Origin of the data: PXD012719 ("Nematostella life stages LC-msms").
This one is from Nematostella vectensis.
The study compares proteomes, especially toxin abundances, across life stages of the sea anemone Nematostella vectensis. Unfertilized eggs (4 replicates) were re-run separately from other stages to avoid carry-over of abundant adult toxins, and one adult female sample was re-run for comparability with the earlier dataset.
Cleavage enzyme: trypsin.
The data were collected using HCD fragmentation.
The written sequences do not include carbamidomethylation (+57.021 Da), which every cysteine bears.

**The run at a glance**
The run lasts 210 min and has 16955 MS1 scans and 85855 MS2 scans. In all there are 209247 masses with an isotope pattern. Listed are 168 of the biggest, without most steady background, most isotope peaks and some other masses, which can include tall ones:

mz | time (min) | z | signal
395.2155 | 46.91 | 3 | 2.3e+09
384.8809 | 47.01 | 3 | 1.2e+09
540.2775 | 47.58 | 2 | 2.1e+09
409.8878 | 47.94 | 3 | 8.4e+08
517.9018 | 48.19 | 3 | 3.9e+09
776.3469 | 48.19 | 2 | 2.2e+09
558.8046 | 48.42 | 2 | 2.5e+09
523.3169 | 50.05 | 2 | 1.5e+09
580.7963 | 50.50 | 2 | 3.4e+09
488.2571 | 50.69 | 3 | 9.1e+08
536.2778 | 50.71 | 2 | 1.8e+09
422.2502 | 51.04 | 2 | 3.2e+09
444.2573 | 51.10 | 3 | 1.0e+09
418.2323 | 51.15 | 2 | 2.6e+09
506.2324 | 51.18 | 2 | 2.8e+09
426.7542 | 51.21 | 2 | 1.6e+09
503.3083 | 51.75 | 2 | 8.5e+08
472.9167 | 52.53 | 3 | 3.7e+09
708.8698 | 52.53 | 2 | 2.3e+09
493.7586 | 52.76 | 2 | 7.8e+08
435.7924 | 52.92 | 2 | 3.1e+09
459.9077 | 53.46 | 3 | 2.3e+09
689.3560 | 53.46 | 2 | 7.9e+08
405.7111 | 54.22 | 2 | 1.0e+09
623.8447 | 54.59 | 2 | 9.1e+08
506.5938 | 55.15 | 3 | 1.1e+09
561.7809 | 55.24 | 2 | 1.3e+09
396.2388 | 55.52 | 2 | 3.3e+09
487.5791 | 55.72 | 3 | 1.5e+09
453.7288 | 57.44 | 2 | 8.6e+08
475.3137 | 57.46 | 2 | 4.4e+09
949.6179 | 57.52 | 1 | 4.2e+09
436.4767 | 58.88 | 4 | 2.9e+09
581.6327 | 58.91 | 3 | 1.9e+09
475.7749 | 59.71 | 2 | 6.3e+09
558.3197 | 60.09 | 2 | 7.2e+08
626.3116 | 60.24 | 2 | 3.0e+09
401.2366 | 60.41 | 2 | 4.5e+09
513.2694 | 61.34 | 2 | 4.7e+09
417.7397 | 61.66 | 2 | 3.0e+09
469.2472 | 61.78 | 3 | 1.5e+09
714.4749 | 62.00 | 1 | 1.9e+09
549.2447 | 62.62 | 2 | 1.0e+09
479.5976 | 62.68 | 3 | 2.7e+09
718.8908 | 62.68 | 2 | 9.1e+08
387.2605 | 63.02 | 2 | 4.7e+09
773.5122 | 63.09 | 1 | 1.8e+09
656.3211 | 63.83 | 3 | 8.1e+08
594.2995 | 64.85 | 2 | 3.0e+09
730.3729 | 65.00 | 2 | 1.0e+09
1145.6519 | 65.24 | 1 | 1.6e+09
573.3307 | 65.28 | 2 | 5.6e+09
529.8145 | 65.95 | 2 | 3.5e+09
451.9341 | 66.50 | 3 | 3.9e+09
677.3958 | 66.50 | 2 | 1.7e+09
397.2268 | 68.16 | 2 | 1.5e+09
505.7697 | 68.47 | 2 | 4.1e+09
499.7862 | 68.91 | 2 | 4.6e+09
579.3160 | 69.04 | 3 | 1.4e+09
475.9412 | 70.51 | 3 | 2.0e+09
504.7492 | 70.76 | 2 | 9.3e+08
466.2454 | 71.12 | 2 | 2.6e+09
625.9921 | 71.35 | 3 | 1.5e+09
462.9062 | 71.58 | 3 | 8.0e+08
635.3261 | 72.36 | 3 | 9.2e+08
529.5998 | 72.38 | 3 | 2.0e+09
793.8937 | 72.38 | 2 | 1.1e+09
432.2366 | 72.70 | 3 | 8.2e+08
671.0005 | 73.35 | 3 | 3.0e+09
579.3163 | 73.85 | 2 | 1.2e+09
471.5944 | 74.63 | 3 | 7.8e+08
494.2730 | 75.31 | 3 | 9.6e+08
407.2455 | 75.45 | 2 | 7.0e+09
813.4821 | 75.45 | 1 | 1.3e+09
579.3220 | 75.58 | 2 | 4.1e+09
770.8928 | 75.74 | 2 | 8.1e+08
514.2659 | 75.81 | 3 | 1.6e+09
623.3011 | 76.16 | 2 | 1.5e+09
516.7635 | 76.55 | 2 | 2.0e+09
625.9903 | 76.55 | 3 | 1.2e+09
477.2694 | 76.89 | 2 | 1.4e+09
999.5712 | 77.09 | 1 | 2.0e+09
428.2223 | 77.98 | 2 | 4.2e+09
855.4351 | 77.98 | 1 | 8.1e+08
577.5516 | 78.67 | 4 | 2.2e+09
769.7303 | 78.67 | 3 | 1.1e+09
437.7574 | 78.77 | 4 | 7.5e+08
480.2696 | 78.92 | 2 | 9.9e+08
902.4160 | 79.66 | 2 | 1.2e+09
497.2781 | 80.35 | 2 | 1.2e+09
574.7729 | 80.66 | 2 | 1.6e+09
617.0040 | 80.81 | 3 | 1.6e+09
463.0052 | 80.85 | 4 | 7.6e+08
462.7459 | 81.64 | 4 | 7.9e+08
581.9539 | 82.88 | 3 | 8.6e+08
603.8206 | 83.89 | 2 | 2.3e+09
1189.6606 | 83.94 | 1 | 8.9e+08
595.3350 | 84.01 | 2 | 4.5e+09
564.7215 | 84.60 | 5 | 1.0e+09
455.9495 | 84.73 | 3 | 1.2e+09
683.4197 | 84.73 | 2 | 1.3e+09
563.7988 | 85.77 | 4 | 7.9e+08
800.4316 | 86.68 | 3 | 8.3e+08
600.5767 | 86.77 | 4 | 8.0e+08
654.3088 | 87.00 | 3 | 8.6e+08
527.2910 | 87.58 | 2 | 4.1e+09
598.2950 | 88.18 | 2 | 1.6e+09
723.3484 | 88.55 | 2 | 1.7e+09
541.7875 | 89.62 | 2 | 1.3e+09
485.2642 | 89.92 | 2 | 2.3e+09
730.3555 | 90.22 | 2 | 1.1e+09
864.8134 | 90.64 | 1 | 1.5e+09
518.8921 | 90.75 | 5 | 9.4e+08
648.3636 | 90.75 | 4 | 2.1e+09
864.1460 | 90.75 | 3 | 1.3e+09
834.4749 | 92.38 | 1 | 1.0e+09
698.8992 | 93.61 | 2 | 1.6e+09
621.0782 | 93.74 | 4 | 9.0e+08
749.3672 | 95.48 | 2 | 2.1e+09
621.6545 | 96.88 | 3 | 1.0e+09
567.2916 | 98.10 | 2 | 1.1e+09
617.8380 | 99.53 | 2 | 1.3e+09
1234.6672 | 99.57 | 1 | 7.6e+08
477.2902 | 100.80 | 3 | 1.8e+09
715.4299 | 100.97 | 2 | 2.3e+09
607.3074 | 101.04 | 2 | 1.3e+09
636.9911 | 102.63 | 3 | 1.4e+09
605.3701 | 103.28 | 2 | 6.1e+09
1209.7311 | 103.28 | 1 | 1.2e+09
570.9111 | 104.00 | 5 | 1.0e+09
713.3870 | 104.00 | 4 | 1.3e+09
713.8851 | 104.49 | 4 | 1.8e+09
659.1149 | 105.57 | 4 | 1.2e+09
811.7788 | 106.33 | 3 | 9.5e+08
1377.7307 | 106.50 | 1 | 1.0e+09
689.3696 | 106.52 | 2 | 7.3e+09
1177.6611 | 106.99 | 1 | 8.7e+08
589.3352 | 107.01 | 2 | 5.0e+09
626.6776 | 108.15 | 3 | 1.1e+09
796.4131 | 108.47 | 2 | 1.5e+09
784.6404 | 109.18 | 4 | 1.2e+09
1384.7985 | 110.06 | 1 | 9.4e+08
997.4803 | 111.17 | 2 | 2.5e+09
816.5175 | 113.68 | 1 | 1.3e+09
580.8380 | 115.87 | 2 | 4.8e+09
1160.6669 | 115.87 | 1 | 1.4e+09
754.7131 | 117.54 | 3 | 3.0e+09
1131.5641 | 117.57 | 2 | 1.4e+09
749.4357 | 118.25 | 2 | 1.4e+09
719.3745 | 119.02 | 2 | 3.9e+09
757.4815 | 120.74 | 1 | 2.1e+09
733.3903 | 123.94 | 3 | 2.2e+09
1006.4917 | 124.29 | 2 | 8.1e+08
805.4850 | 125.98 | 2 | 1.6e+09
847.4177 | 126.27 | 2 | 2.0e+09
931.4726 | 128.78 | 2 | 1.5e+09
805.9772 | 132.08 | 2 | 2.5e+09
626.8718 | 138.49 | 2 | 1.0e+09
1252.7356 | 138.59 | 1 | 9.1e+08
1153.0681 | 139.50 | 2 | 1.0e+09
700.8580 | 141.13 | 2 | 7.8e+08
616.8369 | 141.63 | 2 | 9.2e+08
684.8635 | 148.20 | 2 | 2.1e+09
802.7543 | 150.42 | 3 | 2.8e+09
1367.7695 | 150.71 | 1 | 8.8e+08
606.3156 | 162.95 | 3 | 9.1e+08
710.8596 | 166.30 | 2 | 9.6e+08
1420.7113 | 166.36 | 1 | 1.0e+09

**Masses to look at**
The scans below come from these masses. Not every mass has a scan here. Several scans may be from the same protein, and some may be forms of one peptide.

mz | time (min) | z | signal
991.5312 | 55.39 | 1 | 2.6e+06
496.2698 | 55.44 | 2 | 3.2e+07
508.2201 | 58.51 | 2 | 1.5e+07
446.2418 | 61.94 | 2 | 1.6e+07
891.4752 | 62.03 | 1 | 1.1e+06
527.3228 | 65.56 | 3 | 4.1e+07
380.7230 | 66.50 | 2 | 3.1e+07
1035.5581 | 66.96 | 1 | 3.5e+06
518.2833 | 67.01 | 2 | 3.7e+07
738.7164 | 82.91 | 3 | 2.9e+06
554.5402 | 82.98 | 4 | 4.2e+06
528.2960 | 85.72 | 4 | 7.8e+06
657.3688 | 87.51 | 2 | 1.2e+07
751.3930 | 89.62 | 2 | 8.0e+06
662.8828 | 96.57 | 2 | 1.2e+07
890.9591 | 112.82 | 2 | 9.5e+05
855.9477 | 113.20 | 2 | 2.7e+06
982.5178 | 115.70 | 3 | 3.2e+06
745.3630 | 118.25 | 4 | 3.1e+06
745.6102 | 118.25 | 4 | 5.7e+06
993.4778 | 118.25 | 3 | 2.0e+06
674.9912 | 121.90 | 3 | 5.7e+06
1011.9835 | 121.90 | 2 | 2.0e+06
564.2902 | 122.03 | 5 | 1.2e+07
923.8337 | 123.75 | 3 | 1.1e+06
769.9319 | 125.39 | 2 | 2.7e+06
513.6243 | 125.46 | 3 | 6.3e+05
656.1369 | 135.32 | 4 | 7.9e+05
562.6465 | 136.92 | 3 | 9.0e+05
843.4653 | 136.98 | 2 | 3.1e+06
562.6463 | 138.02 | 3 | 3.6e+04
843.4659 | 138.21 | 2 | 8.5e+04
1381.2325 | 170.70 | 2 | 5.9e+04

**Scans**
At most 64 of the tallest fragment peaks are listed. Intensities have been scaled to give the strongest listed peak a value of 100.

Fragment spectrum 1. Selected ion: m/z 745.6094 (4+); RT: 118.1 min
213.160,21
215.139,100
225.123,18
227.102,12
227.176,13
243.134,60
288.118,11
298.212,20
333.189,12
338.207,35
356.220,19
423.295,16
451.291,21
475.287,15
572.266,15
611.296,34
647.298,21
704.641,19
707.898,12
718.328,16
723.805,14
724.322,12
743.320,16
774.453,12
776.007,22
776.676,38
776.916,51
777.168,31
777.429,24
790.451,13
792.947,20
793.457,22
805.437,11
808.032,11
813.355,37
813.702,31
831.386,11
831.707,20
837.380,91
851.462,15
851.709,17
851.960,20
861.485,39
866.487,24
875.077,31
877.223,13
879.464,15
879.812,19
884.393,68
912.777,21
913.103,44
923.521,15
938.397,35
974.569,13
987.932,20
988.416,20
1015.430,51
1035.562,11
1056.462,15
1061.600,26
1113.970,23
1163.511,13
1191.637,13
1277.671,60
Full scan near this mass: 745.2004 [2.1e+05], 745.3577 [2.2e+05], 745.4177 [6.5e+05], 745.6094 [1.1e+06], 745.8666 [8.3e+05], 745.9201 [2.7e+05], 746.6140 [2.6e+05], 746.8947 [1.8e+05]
Fragment annotation: 333.189 y3 | 611.296 y5 | 813.355 y7 | 884.393 y8 | 1015.430 y9 | 572.266 y10++ | 938.397 y17++ | 987.932 y18++ | 1056.462 y19++ | 704.641 y19+++ | 1113.970 y20++ | 1163.511 y21++ | 776.007 y21+++ | 813.702 y22+++ | 837.380 y23+++ | 875.077 y24+++ | 912.777 y25+++ | 243.134 b2 | 356.220 b3 | 225.123 b2-H2O | 338.207 b3-H2O | 451.291 b4-H2O | 215.139 a2 | 213.160 LV internal | 227.176 LL internal | 298.212 LIA internal
Candidate: ELLIALVDHVDANETSDKMASDFMASR with an M+1 precursor (very strong, 99%)
From: Bifunctional lysine-specific demethylase and histidyl-hydroxylase (NEMVEDRAFT_v1g216486, A7SRW4)

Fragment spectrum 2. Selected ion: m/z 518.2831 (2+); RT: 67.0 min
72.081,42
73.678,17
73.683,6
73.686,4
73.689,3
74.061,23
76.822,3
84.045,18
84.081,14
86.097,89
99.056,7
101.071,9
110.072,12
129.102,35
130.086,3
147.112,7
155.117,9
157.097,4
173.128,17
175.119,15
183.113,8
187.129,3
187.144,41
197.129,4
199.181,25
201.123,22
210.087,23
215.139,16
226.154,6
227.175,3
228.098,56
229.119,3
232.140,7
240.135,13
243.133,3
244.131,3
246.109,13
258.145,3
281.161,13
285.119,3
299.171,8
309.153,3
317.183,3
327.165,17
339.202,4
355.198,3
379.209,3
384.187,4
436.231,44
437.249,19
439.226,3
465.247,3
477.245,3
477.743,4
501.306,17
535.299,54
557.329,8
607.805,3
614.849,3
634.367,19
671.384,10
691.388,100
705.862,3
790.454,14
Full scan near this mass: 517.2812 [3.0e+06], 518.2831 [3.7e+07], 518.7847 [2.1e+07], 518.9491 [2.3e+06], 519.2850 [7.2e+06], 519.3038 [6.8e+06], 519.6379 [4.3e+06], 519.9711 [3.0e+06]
Fragment annotation: 175.119 y1 | 232.140 y2 | 379.209 y3 | 436.231 y4 | 535.299 y5 | 634.367 y6 | 691.388 y7 | 790.454 y8 | 246.109 b3 | 437.249 y9-H2O++ | 228.098 b3-H2O | 327.165 b4-H2O | 384.187 b5-H2O | 129.102 VG-CO internal | 157.097 VG internal | 173.128 TV-CO internal | 183.113 TV-H2O internal | 201.123 TV internal | 240.135 TVG-H2O internal | 258.145 TVG internal | 72.081 immonium V | 74.061 immonium T
Candidate: GSTVGVVGFGR (very strong, 99%)
From: Glyoxylate reductase/hydroxypyruvate reductase (NEMVEDRAFT_v1g185114, A7S382)

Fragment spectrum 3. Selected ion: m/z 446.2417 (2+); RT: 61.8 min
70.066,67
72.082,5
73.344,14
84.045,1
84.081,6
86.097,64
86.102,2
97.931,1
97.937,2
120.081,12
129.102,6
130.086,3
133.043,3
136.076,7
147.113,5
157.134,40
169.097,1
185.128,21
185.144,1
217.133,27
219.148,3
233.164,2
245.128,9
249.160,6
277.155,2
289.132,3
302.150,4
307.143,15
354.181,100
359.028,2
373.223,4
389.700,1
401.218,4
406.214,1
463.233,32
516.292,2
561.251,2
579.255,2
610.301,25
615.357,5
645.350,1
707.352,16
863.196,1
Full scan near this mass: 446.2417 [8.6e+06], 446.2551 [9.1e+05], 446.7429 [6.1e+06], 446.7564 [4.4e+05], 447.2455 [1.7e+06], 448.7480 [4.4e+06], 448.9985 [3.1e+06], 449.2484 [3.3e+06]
Fragment annotation: 147.113 y1 | 307.143 y2 | 406.214 y3 | 463.233 y4 | 610.301 y5 | 707.352 y6 | 354.181 y6++ | 389.700 y7++ | 185.128 b2 | 129.102 y1-H2O | 130.086 y1-NH3 | 289.132 y2-H2O | 157.134 a2 | 169.097 AP internal | 217.133 PF-CO internal | 245.128 PF internal | 302.150 PFG internal | 401.218 PFGV internal | 561.251 PFGVC internal | 70.066 immonium P | 72.082 immonium V | 84.081 immonium K-NH3 | 86.097 immonium L/I | 120.081 immonium F | 133.043 immonium C(cam)
Candidate: LAPFGVCK (very strong, 99%)
From: Glyoxylate reductase/hydroxypyruvate reductase (NEMVEDRAFT_v1g185114, A7S382)

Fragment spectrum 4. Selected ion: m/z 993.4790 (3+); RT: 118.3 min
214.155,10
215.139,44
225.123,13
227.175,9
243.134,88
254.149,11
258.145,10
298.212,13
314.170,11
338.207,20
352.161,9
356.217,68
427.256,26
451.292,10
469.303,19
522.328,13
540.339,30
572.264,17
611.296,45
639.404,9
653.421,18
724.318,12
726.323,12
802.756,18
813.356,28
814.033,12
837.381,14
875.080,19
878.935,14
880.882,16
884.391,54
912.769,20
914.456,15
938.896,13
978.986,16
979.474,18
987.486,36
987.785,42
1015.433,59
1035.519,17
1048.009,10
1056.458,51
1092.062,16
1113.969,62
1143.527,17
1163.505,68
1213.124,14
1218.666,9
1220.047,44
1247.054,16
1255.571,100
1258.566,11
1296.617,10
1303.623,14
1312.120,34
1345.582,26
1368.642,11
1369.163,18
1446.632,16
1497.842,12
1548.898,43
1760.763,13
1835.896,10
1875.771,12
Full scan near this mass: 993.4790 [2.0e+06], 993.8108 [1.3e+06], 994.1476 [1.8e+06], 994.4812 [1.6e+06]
Fragment annotation: 611.296 y5 | 726.323 y6 | 813.356 y7 | 884.391 y8 | 1015.433 y9 | 1143.527 y10 | 572.264 y10++ | 1258.566 y11 | 1345.582 y12 | 1446.632 y13 | 1760.763 y16 | 880.882 y16++ | 1875.771 y17 | 1056.458 y19++ | 1113.969 y20++ | 1163.505 y21++ | 1220.047 y22++ | 1255.571 y23++ | 1312.120 y24++ | 875.080 y24+++ | 1368.642 y25++ | 912.769 y25+++ | 243.134 b2 | 356.217 b3 | 469.303 b4 | 540.339 b5 | 653.421 b6 | 1218.666 b11 | 1835.896 b17 | 1048.009 b19++ | 1247.054 y23-NH3++ | 225.123 b2-H2O | 338.207 b3-H2O | 451.292 b4-H2O | 522.328 b5-H2O | 215.139 a2 | 227.175 LL internal | 298.212 LIA internal | 352.161 VDH internal
Candidate: ELLIALVDHVDANETSDKMASDFMASR (very strong, 99%)
From: Bifunctional lysine-specific demethylase and histidyl-hydroxylase (NEMVEDRAFT_v1g216486, A7SRW4)

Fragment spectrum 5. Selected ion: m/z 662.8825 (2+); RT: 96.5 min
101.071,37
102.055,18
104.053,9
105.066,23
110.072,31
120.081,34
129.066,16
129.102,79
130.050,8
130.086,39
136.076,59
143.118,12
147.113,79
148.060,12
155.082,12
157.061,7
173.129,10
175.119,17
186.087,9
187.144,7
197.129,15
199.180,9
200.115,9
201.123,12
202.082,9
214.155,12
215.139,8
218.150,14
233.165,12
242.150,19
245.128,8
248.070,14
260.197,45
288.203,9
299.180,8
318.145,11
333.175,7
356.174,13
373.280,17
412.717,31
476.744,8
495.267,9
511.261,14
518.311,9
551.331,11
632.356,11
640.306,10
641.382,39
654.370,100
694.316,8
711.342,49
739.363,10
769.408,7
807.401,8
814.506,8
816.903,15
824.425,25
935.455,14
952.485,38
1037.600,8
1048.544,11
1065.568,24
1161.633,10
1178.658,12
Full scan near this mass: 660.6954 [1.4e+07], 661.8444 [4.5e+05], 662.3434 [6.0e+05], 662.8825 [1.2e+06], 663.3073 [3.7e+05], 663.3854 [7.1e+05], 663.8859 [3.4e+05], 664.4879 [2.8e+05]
Fragment annotation: 147.113 y1 | 260.197 y2 | 373.280 y3 | 814.506 y7 | 200.115 b1 | 299.180 b2 | 511.261 b4 | 640.306 b5 | 711.342 b6 | 356.174 b6++ | 824.425 b7 | 412.717 b7++ | 952.485 b8 | 476.744 b8++ | 1065.568 b9 | 1178.658 b10 | 129.102 y1-H2O | 130.086 y1-NH3 | 694.316 b6-NH3 | 807.401 b7-NH3 | 935.455 b8-NH3 | 1048.544 b9-NH3 | 1161.633 b10-NH3 | 654.370 precursor-NH3++ | 197.129 VP internal | 214.155 IQ-CO internal | 242.150 IQ internal | 101.071 immonium Q | 102.055 immonium E
Candidate: [Carbamyl]-RVPDEAIQLLK (moderate, 65%)
From: Glyoxylate reductase/hydroxypyruvate reductase (NEMVEDRAFT_v1g185114, A7S382), if the peptide is right

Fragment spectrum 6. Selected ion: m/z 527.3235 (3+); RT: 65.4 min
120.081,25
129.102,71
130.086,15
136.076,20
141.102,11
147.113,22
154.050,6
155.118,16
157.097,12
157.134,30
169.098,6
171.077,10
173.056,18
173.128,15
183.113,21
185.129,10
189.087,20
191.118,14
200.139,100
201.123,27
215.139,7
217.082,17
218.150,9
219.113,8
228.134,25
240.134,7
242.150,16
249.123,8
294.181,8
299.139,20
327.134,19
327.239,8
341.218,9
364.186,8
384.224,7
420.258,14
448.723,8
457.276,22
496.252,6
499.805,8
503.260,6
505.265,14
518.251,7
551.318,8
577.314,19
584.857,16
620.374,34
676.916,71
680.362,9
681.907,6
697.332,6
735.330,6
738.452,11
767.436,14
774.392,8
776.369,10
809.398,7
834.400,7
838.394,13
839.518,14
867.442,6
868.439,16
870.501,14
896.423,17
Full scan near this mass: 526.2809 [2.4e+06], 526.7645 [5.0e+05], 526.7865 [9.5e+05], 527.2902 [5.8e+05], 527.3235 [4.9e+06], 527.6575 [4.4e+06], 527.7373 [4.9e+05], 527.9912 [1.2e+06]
Fragment annotation: 147.113 y1 | 218.150 y2 | 457.276 y5 | 870.501 y9 | 499.805 y10++ | 584.857 y12++ | 620.374 y13++ | 676.916 y14++ | 228.134 b2 | 341.218 b3 | 681.907 b14++ | 129.102 y1-H2O | 130.086 y1-NH3 | 201.123 y2-NH3 | 200.139 a2 | 240.134 PAA internal | 242.150 LAG internal
Candidate: NILAGLKGDKLPAAAK (very strong, 99%)
From: Glyoxylate reductase/hydroxypyruvate reductase (NEMVEDRAFT_v1g185114, A7S382)

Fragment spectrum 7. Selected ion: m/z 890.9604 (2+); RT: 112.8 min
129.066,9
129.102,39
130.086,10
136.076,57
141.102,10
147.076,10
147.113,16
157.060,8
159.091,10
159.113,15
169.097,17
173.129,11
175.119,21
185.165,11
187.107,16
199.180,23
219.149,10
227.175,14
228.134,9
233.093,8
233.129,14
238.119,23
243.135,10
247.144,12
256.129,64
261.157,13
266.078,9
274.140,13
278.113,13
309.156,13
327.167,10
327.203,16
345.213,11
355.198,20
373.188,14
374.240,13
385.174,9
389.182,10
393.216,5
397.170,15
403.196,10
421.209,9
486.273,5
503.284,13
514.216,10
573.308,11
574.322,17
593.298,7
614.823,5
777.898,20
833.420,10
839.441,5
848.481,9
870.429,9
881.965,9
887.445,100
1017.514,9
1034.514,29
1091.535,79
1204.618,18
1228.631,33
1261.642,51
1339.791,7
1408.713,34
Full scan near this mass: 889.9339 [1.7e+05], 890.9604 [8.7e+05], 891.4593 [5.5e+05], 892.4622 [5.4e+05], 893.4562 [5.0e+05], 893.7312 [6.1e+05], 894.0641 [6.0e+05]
Fragment annotation: 147.113 y1 | 261.157 y2 | 374.240 y3 | 503.284 y4 | 574.322 y5 | 887.445 y8 | 1034.514 y9 | 1091.535 y10 | 1204.618 y11 | 1261.642 y12 | 1408.713 y13 | 187.107 b2 | 274.140 b3 | 129.102 y1-H2O | 130.086 y1-NH3 | 870.429 y8-NH3 | 169.097 b2-H2O | 256.129 b3-H2O | 355.198 b4-H2O | 159.113 a2 | 881.965 precursor-H2O++ | 219.149 VF-CO internal | 228.134 LN internal | 243.135 EL internal | 247.144 VF internal | 385.174 PSEA internal | 389.182 GFPS internal | 421.209 SSVF internal | 514.216 PSEAE internal
Candidate: VSSVFGLGFPSEAELNK (very strong, 99%)
From: WH1 domain-containing protein (NEMVEDRAFT_v1g91920, A7RSE6)

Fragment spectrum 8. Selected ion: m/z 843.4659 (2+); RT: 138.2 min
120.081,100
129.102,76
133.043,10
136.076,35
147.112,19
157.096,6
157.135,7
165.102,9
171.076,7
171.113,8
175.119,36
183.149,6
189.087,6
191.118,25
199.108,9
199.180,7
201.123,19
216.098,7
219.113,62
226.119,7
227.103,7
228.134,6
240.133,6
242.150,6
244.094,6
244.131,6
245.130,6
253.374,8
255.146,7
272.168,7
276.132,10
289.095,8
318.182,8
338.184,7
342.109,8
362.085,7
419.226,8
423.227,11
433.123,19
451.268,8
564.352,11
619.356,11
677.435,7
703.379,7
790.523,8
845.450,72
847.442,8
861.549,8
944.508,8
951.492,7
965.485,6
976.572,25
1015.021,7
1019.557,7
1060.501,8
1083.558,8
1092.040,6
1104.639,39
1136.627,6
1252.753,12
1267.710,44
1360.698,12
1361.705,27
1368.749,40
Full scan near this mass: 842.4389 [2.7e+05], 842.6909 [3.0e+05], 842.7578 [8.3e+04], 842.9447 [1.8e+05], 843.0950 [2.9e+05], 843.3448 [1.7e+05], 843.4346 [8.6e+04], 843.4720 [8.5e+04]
Fragment annotation: 175.119 y1 | 338.184 y2 | 451.268 y3 | 564.352 y4 | 677.435 y5 | 790.523 y6 | 861.549 y7 | 976.572 y8 | 1104.639 y9 | 1267.710 y10 | 1368.749 y11 | 219.113 b2 | 318.182 b3 | 419.226 b4 | 191.118 a2 | 171.113 AV internal | 201.123 VT internal | 216.098 QD-CO internal | 244.094 QD internal | 120.081 immonium F | 136.076 immonium Y
Candidate: FAVTYQDALLLLYR (very strong, 99%)
From: Bifunctional lysine-specific demethylase and histidyl-hydroxylase (NEMVEDRAFT_v1g216486, A7SRW4)

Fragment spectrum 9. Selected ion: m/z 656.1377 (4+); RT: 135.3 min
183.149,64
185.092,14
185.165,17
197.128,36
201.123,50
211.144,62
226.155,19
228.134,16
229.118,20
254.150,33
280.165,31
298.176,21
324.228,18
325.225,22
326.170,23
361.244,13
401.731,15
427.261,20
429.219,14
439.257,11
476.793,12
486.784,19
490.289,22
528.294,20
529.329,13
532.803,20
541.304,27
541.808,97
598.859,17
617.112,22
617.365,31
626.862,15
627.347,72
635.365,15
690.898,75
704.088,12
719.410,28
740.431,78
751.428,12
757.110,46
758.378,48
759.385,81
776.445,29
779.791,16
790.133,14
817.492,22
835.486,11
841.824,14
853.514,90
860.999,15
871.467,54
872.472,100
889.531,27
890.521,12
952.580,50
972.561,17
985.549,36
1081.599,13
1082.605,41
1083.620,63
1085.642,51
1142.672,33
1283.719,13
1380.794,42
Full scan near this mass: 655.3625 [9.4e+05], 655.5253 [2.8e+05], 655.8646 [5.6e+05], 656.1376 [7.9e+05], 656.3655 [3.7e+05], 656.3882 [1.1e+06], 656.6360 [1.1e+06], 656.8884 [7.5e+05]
Fragment annotation: 361.244 y3 | 490.289 y4 | 627.347 y5 | 740.431 y6 | 853.514 y7 | 427.261 y7++ | 952.580 y8 | 476.793 y8++ | 1083.620 y9 | 598.859 y10++ | 1283.719 y11 | 1380.794 y12 | 690.898 y12++ | 860.999 y16++ | 719.410 y20+++ | 757.110 y21+++ | 790.133 y22+++ | 617.112 y23++++ | 254.150 b3 | 835.486 b17++ | 226.155 a3 | 228.134 GIG internal | 280.165 IPS-H2O internal | 298.176 IPS internal | 429.219 PSLM internal | 617.365 y23++++ isotope
Candidate: VGPVLAINHGIGIPSLMVILHETLK (very strong, 99%)
From: Nucleoside phosphorylase domain-containing protein (NEMVEDRAFT_v1g241497, A7RY71)
Further peaks fit a co-eluting peptide: DLPLLTSTFFR (2+), giving 229.118 b2 | 326.170 b3 | 439.257 b4 | 758.378 y6 | 871.467 y7 | 1081.599 y9

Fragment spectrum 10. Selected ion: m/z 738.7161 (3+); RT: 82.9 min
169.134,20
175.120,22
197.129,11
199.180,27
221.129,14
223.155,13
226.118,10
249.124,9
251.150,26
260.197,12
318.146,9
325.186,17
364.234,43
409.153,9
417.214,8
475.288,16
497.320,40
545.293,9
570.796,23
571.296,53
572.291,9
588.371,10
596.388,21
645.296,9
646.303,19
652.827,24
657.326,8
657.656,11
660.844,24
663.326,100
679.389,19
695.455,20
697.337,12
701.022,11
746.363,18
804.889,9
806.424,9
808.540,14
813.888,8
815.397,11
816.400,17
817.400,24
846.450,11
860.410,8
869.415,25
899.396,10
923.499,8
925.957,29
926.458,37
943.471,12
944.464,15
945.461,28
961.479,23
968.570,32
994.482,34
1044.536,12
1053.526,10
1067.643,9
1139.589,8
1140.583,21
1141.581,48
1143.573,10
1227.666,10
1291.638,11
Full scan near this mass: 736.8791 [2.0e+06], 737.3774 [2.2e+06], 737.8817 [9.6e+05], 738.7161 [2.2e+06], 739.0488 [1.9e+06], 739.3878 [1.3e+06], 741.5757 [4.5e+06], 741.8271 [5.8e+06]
Fragment annotation: 260.197 y2 | 475.288 y4 | 588.371 y5 | 846.450 y7 | 961.479 y8 | 545.293 y9++ | 1291.638 y11 | 804.889 y14++ | 869.415 y15++ | 925.957 y16++ | 994.482 y17++ | 663.326 y17+++ | 701.022 y18+++ | 364.234 b3 | 923.499 b8 | 813.888 b14++ | 943.471 y8-H2O | 944.464 y8-NH3 | 860.410 y15-H2O++ | 806.424 b7-H2O | 199.180 a2 | 318.146 SMV internal | 926.458 y16++ isotope
Candidate: IIHLESMVSDKDEEISQLK (very strong, 99%)
From: WH1 domain-containing protein (NEMVEDRAFT_v1g91920, A7RSE6)

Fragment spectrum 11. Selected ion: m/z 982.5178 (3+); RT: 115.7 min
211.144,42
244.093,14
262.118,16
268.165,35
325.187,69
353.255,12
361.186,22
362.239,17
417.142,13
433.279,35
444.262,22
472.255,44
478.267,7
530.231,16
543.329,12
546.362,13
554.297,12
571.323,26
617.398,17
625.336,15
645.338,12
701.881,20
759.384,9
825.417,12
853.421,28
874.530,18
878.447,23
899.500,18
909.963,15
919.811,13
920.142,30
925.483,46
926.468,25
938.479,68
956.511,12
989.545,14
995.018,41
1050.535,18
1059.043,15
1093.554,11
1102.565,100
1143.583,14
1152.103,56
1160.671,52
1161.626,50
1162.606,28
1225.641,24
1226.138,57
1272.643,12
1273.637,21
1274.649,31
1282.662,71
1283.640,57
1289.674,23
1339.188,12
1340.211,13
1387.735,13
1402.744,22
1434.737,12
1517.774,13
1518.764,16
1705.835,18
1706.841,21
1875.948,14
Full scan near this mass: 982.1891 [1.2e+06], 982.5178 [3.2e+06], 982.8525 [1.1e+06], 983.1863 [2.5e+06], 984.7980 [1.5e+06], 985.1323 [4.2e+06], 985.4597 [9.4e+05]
Fragment annotation: 362.239 y3 | 433.279 y4 | 546.362 y5 | 617.398 y6 | 874.530 y8 | 989.545 y9 | 1161.626 y11 | 1289.674 y12 | 645.338 y12++ | 1402.744 y13 | 701.881 y13++ | 1517.774 y14 | 759.384 y14++ | 1705.835 y16 | 853.421 y16++ | 909.963 y17++ | 1875.948 y18 | 938.479 y18++ | 995.018 y19++ | 1059.043 y20++ | 1102.565 y21++ | 1152.103 y22++ | 1225.641 y23++ | 1282.662 y24++ | 1339.188 y25++ | 1387.735 y26++ | 925.483 y26+++ | 268.165 b3 | 956.511 b9 | 1143.583 y11-H2O | 1272.643 y12-NH3 | 1050.535 y20-NH3++ | 1093.554 y21-H2O++ | 1273.637 y24-H2O++ | 478.267 b5-NH3 | 625.336 b6-NH3 | 1283.640 b25-NH3++ | 211.144 LP internal | 262.118 NF internal | 325.187 PIN internal | 361.186 NFV internal | 472.255 PINF internal | 571.323 PINFV internal | 1226.138 y23++ isotope | 1518.764 y14 isotope | 1706.841 y16 isotope
Candidate: GLPINFVSQLGLGMDIQGDDEKAIASKK with an M+1 precursor (very strong, 99%)
From: Bifunctional lysine-specific demethylase and histidyl-hydroxylase (NEMVEDRAFT_v1g216486, A7SRW4)

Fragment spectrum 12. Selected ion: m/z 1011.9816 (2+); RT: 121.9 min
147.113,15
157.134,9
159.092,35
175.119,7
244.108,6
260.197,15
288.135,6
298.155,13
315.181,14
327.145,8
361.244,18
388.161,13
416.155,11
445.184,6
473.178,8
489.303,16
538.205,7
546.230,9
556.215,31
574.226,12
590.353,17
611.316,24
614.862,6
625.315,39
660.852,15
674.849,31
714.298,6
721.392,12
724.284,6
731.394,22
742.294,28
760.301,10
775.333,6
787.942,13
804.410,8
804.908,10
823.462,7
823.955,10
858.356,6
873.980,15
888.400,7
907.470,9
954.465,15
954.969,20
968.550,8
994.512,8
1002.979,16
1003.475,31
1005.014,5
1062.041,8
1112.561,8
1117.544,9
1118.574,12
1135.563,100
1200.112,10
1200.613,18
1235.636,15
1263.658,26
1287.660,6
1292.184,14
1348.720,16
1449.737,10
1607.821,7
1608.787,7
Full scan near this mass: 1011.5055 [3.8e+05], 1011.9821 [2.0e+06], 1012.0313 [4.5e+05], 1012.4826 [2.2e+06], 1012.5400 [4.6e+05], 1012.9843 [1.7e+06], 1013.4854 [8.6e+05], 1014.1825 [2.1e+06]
Fragment annotation: 147.113 y1 | 260.197 y2 | 361.244 y3 | 489.303 y5 | 590.353 y6 | 721.392 y7 | 907.470 y8 | 1135.563 y10 | 1263.658 y11 | 1449.737 y12 | 1607.821 y14 | 804.410 y14++ | 954.465 y17++ | 416.155 b4 | 473.178 b5 | 574.226 b6 | 760.301 b7 | 888.400 b8 | 1117.544 y10-H2O | 556.215 b6-H2O | 742.294 b7-H2O | 388.161 a4 | 445.184 a5 | 546.230 a6 | 1002.979 precursor-H2O++ | 1003.475 precursor-NH3++ | 244.108 GW internal | 288.135 TW internal | 315.181 WK internal | 159.092 immonium W | 804.908 y14++ isotope | 954.969 y17++ isotope
Candidate: N[Deamidated]GGWGTWKPMWMTGATLK (very strong, 99%)
From: Glyoxylate reductase/hydroxypyruvate reductase (NEMVEDRAFT_v1g185114, A7S382)

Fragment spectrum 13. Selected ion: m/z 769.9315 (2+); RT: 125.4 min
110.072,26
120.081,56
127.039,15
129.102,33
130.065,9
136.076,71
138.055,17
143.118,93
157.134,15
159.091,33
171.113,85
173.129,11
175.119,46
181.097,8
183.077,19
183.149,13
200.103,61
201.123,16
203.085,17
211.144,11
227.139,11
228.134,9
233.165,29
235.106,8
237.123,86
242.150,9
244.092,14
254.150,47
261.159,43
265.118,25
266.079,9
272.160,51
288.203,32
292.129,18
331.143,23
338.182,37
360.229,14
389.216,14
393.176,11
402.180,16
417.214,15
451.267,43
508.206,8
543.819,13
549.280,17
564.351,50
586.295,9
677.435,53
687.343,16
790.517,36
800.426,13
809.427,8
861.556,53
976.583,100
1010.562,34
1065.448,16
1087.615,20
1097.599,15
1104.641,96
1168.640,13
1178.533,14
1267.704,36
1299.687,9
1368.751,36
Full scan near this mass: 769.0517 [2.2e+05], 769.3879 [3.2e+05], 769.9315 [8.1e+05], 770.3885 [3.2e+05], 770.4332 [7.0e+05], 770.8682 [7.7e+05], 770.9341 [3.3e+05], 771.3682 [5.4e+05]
Compared with scan 8, the neutral mass is about 147.07 Da lighter. Recurring here: that scan's y4, y5, y6, y7, y8, y9, y10 and y11. Shifted by that mass: that scan's b3 to 171.113 (b2 here), b4 to 272.160 (b3 here).
Fragment annotation: 175.119 y1 | 338.182 y2 | 451.267 y3 | 564.351 y4 | 677.435 y5 | 790.517 y6 | 861.556 y7 | 976.583 y8 | 1104.641 y9 | 1267.704 y10 | 1368.751 y11 | 171.113 b2 | 272.160 b3 | 1087.615 y9-NH3 | 543.819 y9-H2O++ | 254.150 b3-H2O | 417.214 b4-H2O | 143.118 a2 | 173.129 VT-CO internal | 201.123 VT internal | 237.123 TY-CO internal | 244.092 QD internal | 265.118 TY internal | 292.129 YQ internal | 393.176 TYQ internal | 508.206 TYQD internal | 136.076 immonium Y
Candidate: AVTYQDALLLLYR (very strong, 99%)
From: Bifunctional lysine-specific demethylase and histidyl-hydroxylase (NEMVEDRAFT_v1g216486, A7SRW4)

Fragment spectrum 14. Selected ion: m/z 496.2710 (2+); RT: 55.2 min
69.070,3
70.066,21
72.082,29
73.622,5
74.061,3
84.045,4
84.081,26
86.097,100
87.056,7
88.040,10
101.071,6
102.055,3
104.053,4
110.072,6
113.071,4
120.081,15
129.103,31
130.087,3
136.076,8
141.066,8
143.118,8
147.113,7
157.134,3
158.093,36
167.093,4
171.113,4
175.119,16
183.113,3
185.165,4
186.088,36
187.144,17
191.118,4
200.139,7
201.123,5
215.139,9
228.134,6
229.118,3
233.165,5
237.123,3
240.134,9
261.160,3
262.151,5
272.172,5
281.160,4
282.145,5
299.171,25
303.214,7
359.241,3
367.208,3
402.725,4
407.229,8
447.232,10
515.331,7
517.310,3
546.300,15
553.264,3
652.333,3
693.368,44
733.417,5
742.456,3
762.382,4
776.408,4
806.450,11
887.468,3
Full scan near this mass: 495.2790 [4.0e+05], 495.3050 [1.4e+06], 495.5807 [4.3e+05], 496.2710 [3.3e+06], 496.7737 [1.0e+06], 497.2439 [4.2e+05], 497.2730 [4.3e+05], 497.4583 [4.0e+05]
Fragment annotation: 175.119 y1 | 262.151 y2 | 447.232 y4 | 546.300 y5 | 693.368 y6 | 806.450 y7 | 186.088 b2 | 299.171 b3 | 281.160 b3-H2O | 282.145 b3-NH3 | 87.056 a1 | 158.093 a2 | 233.165 IF-CO internal | 261.160 IF internal | 72.082 immonium V | 86.097 immonium L/I | 120.081 immonium F
Candidate: NAIFVNASR (very strong, 99%)
From: Glyoxylate reductase/hydroxypyruvate reductase (NEMVEDRAFT_v1g185114, A7S382)

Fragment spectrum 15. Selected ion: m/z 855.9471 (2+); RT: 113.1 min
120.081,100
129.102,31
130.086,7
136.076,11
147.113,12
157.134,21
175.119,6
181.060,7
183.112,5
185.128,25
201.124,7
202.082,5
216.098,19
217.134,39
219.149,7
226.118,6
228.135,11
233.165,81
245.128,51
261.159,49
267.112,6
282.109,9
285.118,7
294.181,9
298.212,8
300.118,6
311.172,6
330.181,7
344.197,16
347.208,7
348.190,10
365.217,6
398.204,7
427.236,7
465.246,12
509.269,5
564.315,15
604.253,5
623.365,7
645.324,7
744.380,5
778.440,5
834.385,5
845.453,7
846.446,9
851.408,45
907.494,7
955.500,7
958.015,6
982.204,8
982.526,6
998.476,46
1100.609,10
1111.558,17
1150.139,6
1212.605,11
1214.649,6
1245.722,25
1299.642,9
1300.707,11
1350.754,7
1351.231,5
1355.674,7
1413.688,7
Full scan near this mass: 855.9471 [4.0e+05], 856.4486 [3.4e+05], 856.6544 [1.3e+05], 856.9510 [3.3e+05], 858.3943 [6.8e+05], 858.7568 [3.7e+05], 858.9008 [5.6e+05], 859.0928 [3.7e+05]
Fragment annotation: 147.113 y1 | 509.269 y4 | 851.408 y7 | 998.476 y8 | 1111.558 y9 | 1212.605 y10 | 1299.642 y11 | 1413.688 y12 | 185.128 b2 | 298.212 b3 | 129.102 y1-H2O | 130.086 y1-NH3 | 834.385 y7-NH3 | 157.134 a2 | 604.253 PNMNF internal | 120.081 immonium F
Candidate: AIINSTIFPNMNFTK (very strong, 98%)
From: WH1 domain-containing protein (NEMVEDRAFT_v1g91920, A7RSE6)

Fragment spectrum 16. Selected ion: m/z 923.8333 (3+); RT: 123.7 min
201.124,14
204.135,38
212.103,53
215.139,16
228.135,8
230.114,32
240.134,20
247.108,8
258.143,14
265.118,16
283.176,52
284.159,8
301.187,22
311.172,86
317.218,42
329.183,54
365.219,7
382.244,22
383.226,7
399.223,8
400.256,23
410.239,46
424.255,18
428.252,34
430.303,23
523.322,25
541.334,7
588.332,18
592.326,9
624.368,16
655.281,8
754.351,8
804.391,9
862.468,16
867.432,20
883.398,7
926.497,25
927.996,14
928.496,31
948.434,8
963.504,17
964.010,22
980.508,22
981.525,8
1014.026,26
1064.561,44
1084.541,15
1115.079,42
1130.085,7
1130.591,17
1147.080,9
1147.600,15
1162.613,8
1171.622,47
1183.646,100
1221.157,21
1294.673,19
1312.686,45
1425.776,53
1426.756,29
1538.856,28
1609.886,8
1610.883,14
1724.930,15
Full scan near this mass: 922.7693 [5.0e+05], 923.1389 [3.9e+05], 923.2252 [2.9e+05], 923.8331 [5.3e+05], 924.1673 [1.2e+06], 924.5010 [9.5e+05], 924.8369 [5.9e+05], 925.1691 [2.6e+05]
Fragment annotation: 204.135 y2 | 317.218 y3 | 430.303 y4 | 1183.646 y10 | 592.326 y10++ | 1312.686 y11 | 1425.776 y12 | 1538.856 y13 | 1609.886 y14 | 862.468 y15++ | 927.996 y16++ | 963.504 y17++ | 1014.026 y18++ | 1064.561 y19++ | 1115.079 y20++ | 1171.622 y21++ | 1221.157 y22++ | 230.114 b3 | 329.183 b4 | 428.252 b5 | 541.334 b6 | 1294.673 y11-H2O | 1162.613 y21-H2O++ | 212.103 b3-H2O | 311.172 b4-H2O | 410.239 b5-H2O | 523.322 b6-H2O | 624.368 b7-H2O | 301.187 a4 | 400.256 a5 | 201.124 TV internal | 215.139 LT internal | 228.135 QV internal | 240.134 GTV-H2O internal | 258.143 GTV internal | 655.281 PYHEQ internal | 754.351 PYHEQV internal | 928.496 y16++ isotope | 964.010 y17++ isotope | 1610.883 y14 isotope
Candidate: AGTVVLTTTAMNALLEPYHEQVILGK (very strong, 99%)
From: Nucleoside phosphorylase domain-containing protein (NEMVEDRAFT_v1g241497, A7RY71)

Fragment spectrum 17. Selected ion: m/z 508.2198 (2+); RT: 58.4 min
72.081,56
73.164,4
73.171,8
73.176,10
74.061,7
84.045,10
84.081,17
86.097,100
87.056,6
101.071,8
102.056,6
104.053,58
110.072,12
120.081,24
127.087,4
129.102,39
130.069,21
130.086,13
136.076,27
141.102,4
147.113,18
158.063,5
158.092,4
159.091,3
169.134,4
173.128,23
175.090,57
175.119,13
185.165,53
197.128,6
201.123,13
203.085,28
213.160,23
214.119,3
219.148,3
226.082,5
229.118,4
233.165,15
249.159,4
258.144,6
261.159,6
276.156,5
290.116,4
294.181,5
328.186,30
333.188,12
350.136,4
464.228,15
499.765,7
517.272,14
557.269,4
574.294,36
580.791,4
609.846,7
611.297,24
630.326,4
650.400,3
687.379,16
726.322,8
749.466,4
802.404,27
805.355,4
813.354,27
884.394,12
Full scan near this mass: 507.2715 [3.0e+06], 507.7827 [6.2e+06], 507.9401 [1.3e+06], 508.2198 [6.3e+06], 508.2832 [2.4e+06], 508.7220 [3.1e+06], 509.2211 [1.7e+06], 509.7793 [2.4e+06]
Compared with scan 4, the neutral mass is about 1962.99 Da lighter. The peaks in common include scan 4's y5, y6, y7 and y8.
Fragment annotation: 175.119 y1 | 333.188 y3 | 464.228 y4 | 611.297 y5 | 726.322 y6 | 813.354 y7 | 884.394 y8 | 203.085 b2 | 290.116 b3 | 158.092 y1-NH3 | 175.090 a2 | 350.136 SDF internal | 104.053 immonium M | 120.081 immonium F
Candidate: MASDFMASR (very strong, 99%)
From: Bifunctional lysine-specific demethylase and histidyl-hydroxylase (NEMVEDRAFT_v1g216486, A7SRW4)
Further peaks fit a co-eluting peptide: VLDIGPSGTR (2+), giving 213.160 b2 | 328.186 b3 | 517.272 y5 | 574.294 y6 | 687.379 y7 | 802.404 y8

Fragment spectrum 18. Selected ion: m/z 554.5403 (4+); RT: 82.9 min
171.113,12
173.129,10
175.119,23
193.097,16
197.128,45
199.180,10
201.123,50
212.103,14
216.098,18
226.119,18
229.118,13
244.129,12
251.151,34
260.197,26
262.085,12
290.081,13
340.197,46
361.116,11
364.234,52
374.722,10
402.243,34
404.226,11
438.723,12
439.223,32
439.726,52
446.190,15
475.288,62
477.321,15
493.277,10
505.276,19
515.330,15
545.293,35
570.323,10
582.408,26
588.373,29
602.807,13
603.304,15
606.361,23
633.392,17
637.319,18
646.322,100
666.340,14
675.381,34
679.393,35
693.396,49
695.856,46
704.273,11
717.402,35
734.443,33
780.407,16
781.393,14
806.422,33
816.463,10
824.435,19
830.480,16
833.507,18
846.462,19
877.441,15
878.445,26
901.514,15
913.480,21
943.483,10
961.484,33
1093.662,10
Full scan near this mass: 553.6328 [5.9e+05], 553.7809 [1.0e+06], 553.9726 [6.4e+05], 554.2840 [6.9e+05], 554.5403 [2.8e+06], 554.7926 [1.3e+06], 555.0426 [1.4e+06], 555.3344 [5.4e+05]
Fragment annotation: 260.197 y2 | 475.288 y4 | 588.373 y5 | 846.462 y7 | 961.484 y8 | 545.293 y9++ | 602.807 y10++ | 646.322 y11++ | 695.856 y12++ | 364.234 b3 | 477.321 b4 | 606.361 b5 | 693.396 b6 | 824.435 b7 | 637.319 y11-H2O++ | 675.381 b6-H2O | 806.422 b7-H2O | 199.180 a2 | 173.129 IS-CO internal | 201.123 IS internal | 216.098 SQ internal | 244.129 DK internal | 251.151 IH internal | 446.190 SDKD internal | 493.277 IHLE internal | 603.304 y10++ isotope
Candidate: IIHLESMVSDKDEEISQLK with an M+1 precursor (very strong, 99%)
From: WH1 domain-containing protein (NEMVEDRAFT_v1g91920, A7RSE6)

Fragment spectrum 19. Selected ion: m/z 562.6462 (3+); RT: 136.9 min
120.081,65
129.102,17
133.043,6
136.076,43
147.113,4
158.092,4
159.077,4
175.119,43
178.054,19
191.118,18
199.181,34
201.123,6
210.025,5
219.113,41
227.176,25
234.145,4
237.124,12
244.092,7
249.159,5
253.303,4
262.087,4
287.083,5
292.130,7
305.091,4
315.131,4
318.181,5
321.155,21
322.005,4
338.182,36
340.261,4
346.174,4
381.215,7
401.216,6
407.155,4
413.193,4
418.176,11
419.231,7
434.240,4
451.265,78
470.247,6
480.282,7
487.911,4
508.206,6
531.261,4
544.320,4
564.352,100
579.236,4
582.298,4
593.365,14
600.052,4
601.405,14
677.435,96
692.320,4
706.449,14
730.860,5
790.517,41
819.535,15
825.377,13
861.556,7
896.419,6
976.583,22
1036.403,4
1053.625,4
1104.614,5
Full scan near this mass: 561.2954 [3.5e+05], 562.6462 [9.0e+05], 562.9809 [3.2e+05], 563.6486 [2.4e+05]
Same neutral mass as scan 8, at another charge. Recurring here: scan 8's y1, y2, y3, y4, y5, y6, y7 and y8.
Fragment annotation: 175.119 y1 | 338.182 y2 | 451.265 y3 | 564.352 y4 | 677.435 y5 | 790.517 y6 | 861.556 y7 | 976.583 y8 | 219.113 b2 | 318.181 b3 | 419.231 b4 | 582.298 b5 | 825.377 b7 | 896.419 b8 | 158.092 y1-NH3 | 321.155 y2-NH3 | 434.240 y3-NH3 | 480.282 y8-NH3++ | 401.216 b4-H2O | 191.118 a2 | 199.181 LL-CO internal | 201.123 VT internal | 227.176 LL internal | 244.092 QD internal | 292.130 YQ internal | 315.131 QDA internal | 340.261 LLL internal | 407.155 YQD internal | 508.206 TYQD internal | 120.081 immonium F | 136.076 immonium Y
Candidate: FAVTYQDALLLLYR (very strong, 99%)
From: Bifunctional lysine-specific demethylase and histidyl-hydroxylase (NEMVEDRAFT_v1g216486, A7SRW4)

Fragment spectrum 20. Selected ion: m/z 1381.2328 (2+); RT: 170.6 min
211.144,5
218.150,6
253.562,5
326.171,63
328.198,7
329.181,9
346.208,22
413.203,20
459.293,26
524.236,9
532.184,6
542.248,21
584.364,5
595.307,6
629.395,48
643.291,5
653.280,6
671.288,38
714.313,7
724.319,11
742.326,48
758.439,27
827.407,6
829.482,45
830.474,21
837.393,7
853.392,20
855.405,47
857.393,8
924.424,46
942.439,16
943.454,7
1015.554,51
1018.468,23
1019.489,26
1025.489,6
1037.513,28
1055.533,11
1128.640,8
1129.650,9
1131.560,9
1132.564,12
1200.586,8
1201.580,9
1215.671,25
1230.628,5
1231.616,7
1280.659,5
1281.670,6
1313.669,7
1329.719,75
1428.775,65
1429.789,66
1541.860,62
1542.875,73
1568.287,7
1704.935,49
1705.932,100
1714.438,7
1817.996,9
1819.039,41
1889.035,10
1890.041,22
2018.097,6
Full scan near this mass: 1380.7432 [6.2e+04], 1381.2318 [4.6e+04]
Fragment annotation: 218.150 y2 | 346.208 y3 | 459.293 y4 | 629.395 y6 | 758.439 y7 | 829.482 y8 | 1015.554 y9 | 1128.640 y10 | 1215.671 y11 | 1329.719 y12 | 1428.775 y13 | 1541.860 y14 | 1704.935 y15 | 1817.996 y16 | 1889.035 y17 | 2018.097 y18 | 942.439 b9 | 1055.533 b10 | 328.198 y3-H2O | 329.181 y3-NH3 | 595.307 b6-H2O | 853.392 b8-H2O | 924.424 b9-H2O | 1037.513 b10-H2O | 1200.586 b11-H2O | 1313.669 b12-H2O | 211.144 LP internal | 326.171 PLD internal | 413.203 PLDS internal | 542.248 PLDSE internal | 671.288 PLDSEE internal | 1129.650 y10 isotope | 1201.580 b11-H2O isotope | 1429.789 y13 isotope | 1542.875 y14 isotope | 1705.932 y15 isotope | 1890.041 y17 isotope
Candidate: SLPLDSEEALYLVNSLWAEGLLQAK with an M+2 precursor (very strong, 99%)
From: Bifunctional lysine-specific demethylase and histidyl-hydroxylase (NEMVEDRAFT_v1g216486, A7SRW4)

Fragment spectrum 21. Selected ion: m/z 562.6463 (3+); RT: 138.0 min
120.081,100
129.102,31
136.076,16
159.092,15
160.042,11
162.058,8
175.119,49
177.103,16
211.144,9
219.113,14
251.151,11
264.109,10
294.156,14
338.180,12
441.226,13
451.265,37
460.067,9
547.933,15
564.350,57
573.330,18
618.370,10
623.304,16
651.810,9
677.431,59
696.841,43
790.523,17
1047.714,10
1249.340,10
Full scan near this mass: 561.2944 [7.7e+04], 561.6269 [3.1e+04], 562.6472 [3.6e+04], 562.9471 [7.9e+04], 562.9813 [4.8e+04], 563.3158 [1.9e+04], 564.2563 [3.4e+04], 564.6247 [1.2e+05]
The same neutral mass as scan 8, in a different charge state and at about the same time. The peaks in common include that scan's b2, y1, y2, y3, y4, y5 and y6.
Fragment annotation: 175.119 y1 | 338.180 y2 | 451.265 y3 | 564.350 y4 | 677.431 y5 | 790.523 y6 | 219.113 b2 | 120.081 immonium F | 136.076 immonium Y
Candidate: FAVTYQDALLLLYR (very strong, 99%)
From: Bifunctional lysine-specific demethylase and histidyl-hydroxylase (NEMVEDRAFT_v1g216486, A7SRW4)

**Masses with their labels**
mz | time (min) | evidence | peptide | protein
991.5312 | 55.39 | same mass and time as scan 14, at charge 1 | NAIFVNASR | Glyoxylate reductase/hydroxypyruvate reductase (A7S382)
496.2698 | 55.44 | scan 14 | NAIFVNASR | Glyoxylate reductase/hydroxypyruvate reductase (A7S382)
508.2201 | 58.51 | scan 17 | MASDFMASR | Bifunctional lysine-specific demethylase and histidyl-hydroxylase (A7SRW4)
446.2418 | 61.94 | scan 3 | LAPFGVCK | Glyoxylate reductase/hydroxypyruvate reductase (A7S382)
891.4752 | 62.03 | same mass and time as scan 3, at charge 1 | LAPFGVCK | Glyoxylate reductase/hydroxypyruvate reductase (A7S382)
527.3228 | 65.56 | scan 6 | NILAGLKGDKLPAAAK | Glyoxylate reductase/hydroxypyruvate reductase (A7S382)
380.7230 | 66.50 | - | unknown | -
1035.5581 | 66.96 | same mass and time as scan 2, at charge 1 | GSTVGVVGFGR | Glyoxylate reductase/hydroxypyruvate reductase (A7S382)
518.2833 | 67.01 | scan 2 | GSTVGVVGFGR | Glyoxylate reductase/hydroxypyruvate reductase (A7S382)
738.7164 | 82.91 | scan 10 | IIHLESMVSDKDEEISQLK | WH1 domain-containing protein (A7RSE6)
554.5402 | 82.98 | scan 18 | IIHLESMVSDKDEEISQLK with an M+1 precursor | WH1 domain-containing protein (A7RSE6)
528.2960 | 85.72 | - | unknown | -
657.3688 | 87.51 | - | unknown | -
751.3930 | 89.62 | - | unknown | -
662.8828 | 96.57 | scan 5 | [Carbamyl]-RVPDEAIQLLK (uncertain) | Glyoxylate reductase/hydroxypyruvate reductase (A7S382), if the peptide is right
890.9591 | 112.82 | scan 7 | VSSVFGLGFPSEAELNK | WH1 domain-containing protein (A7RSE6)
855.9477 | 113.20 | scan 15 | AIINSTIFPNMNFTK | WH1 domain-containing protein (A7RSE6)
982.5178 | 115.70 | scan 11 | GLPINFVSQLGLGMDIQGDDEKAIASKK with an M+1 precursor | Bifunctional lysine-specific demethylase and histidyl-hydroxylase (A7SRW4)
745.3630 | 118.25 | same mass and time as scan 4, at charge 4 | ELLIALVDHVDANETSDKMASDFMASR | Bifunctional lysine-specific demethylase and histidyl-hydroxylase (A7SRW4)
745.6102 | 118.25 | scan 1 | ELLIALVDHVDANETSDKMASDFMASR with an M+1 precursor | Bifunctional lysine-specific demethylase and histidyl-hydroxylase (A7SRW4)
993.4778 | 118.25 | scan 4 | ELLIALVDHVDANETSDKMASDFMASR | Bifunctional lysine-specific demethylase and histidyl-hydroxylase (A7SRW4)
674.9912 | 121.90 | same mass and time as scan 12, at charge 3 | N[Deamidated]GGWGTWKPMWMTGATLK | Glyoxylate reductase/hydroxypyruvate reductase (A7S382)
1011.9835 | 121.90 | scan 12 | N[Deamidated]GGWGTWKPMWMTGATLK | Glyoxylate reductase/hydroxypyruvate reductase (A7S382)
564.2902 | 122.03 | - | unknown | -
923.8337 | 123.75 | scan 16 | AGTVVLTTTAMNALLEPYHEQVILGK | Nucleoside phosphorylase domain-containing protein (A7RY71)
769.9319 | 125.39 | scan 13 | AVTYQDALLLLYR | Bifunctional lysine-specific demethylase and histidyl-hydroxylase (A7SRW4)
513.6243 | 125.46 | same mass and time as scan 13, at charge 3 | AVTYQDALLLLYR | Bifunctional lysine-specific demethylase and histidyl-hydroxylase (A7SRW4)
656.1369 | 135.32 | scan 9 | VGPVLAINHGIGIPSLMVILHETLK | Nucleoside phosphorylase domain-containing protein (A7RY71)
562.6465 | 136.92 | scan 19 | FAVTYQDALLLLYR | Bifunctional lysine-specific demethylase and histidyl-hydroxylase (A7SRW4)
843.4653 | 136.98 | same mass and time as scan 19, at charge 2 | FAVTYQDALLLLYR | Bifunctional lysine-specific demethylase and histidyl-hydroxylase (A7SRW4)
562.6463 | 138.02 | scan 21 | FAVTYQDALLLLYR | Bifunctional lysine-specific demethylase and histidyl-hydroxylase (A7SRW4)
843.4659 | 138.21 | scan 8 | FAVTYQDALLLLYR | Bifunctional lysine-specific demethylase and histidyl-hydroxylase (A7SRW4)
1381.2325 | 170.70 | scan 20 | SLPLDSEEALYLVNSLWAEGLLQAK with an M+2 precursor | Bifunctional lysine-specific demethylase and histidyl-hydroxylase (A7SRW4)

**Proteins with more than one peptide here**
- Scans 1, 4, 8, 11, 13, 17, 19, 20 and 21: 6 peptides of Bifunctional lysine-specific demethylase and histidyl-hydroxylase (NEMVEDRAFT_v1g216486, A7SRW4). These scans cover residues 27-54, 65-91, 321-334 and 344-368 of its 368 residues.
- Scans 2, 3, 6, 12 and 14: 5 peptides of Glyoxylate reductase/hydroxypyruvate reductase (NEMVEDRAFT_v1g185114, A7S382). These scans cover residues 130-158, 167-174, 232-240 and 307-322 of its 323 residues. Scan 5 may belong here too.
- Scans 7, 10, 15 and 18: 3 peptides of WH1 domain-containing protein (NEMVEDRAFT_v1g91920, A7RSE6). These scans cover residues 65-79, 92-108 and 267-285 of its 356 residues.
- Scans 9 and 16: 2 peptides of Nucleoside phosphorylase domain-containing protein (NEMVEDRAFT_v1g241497, A7RY71). These scans cover residues 86-110 and 135-160 of its 308 residues.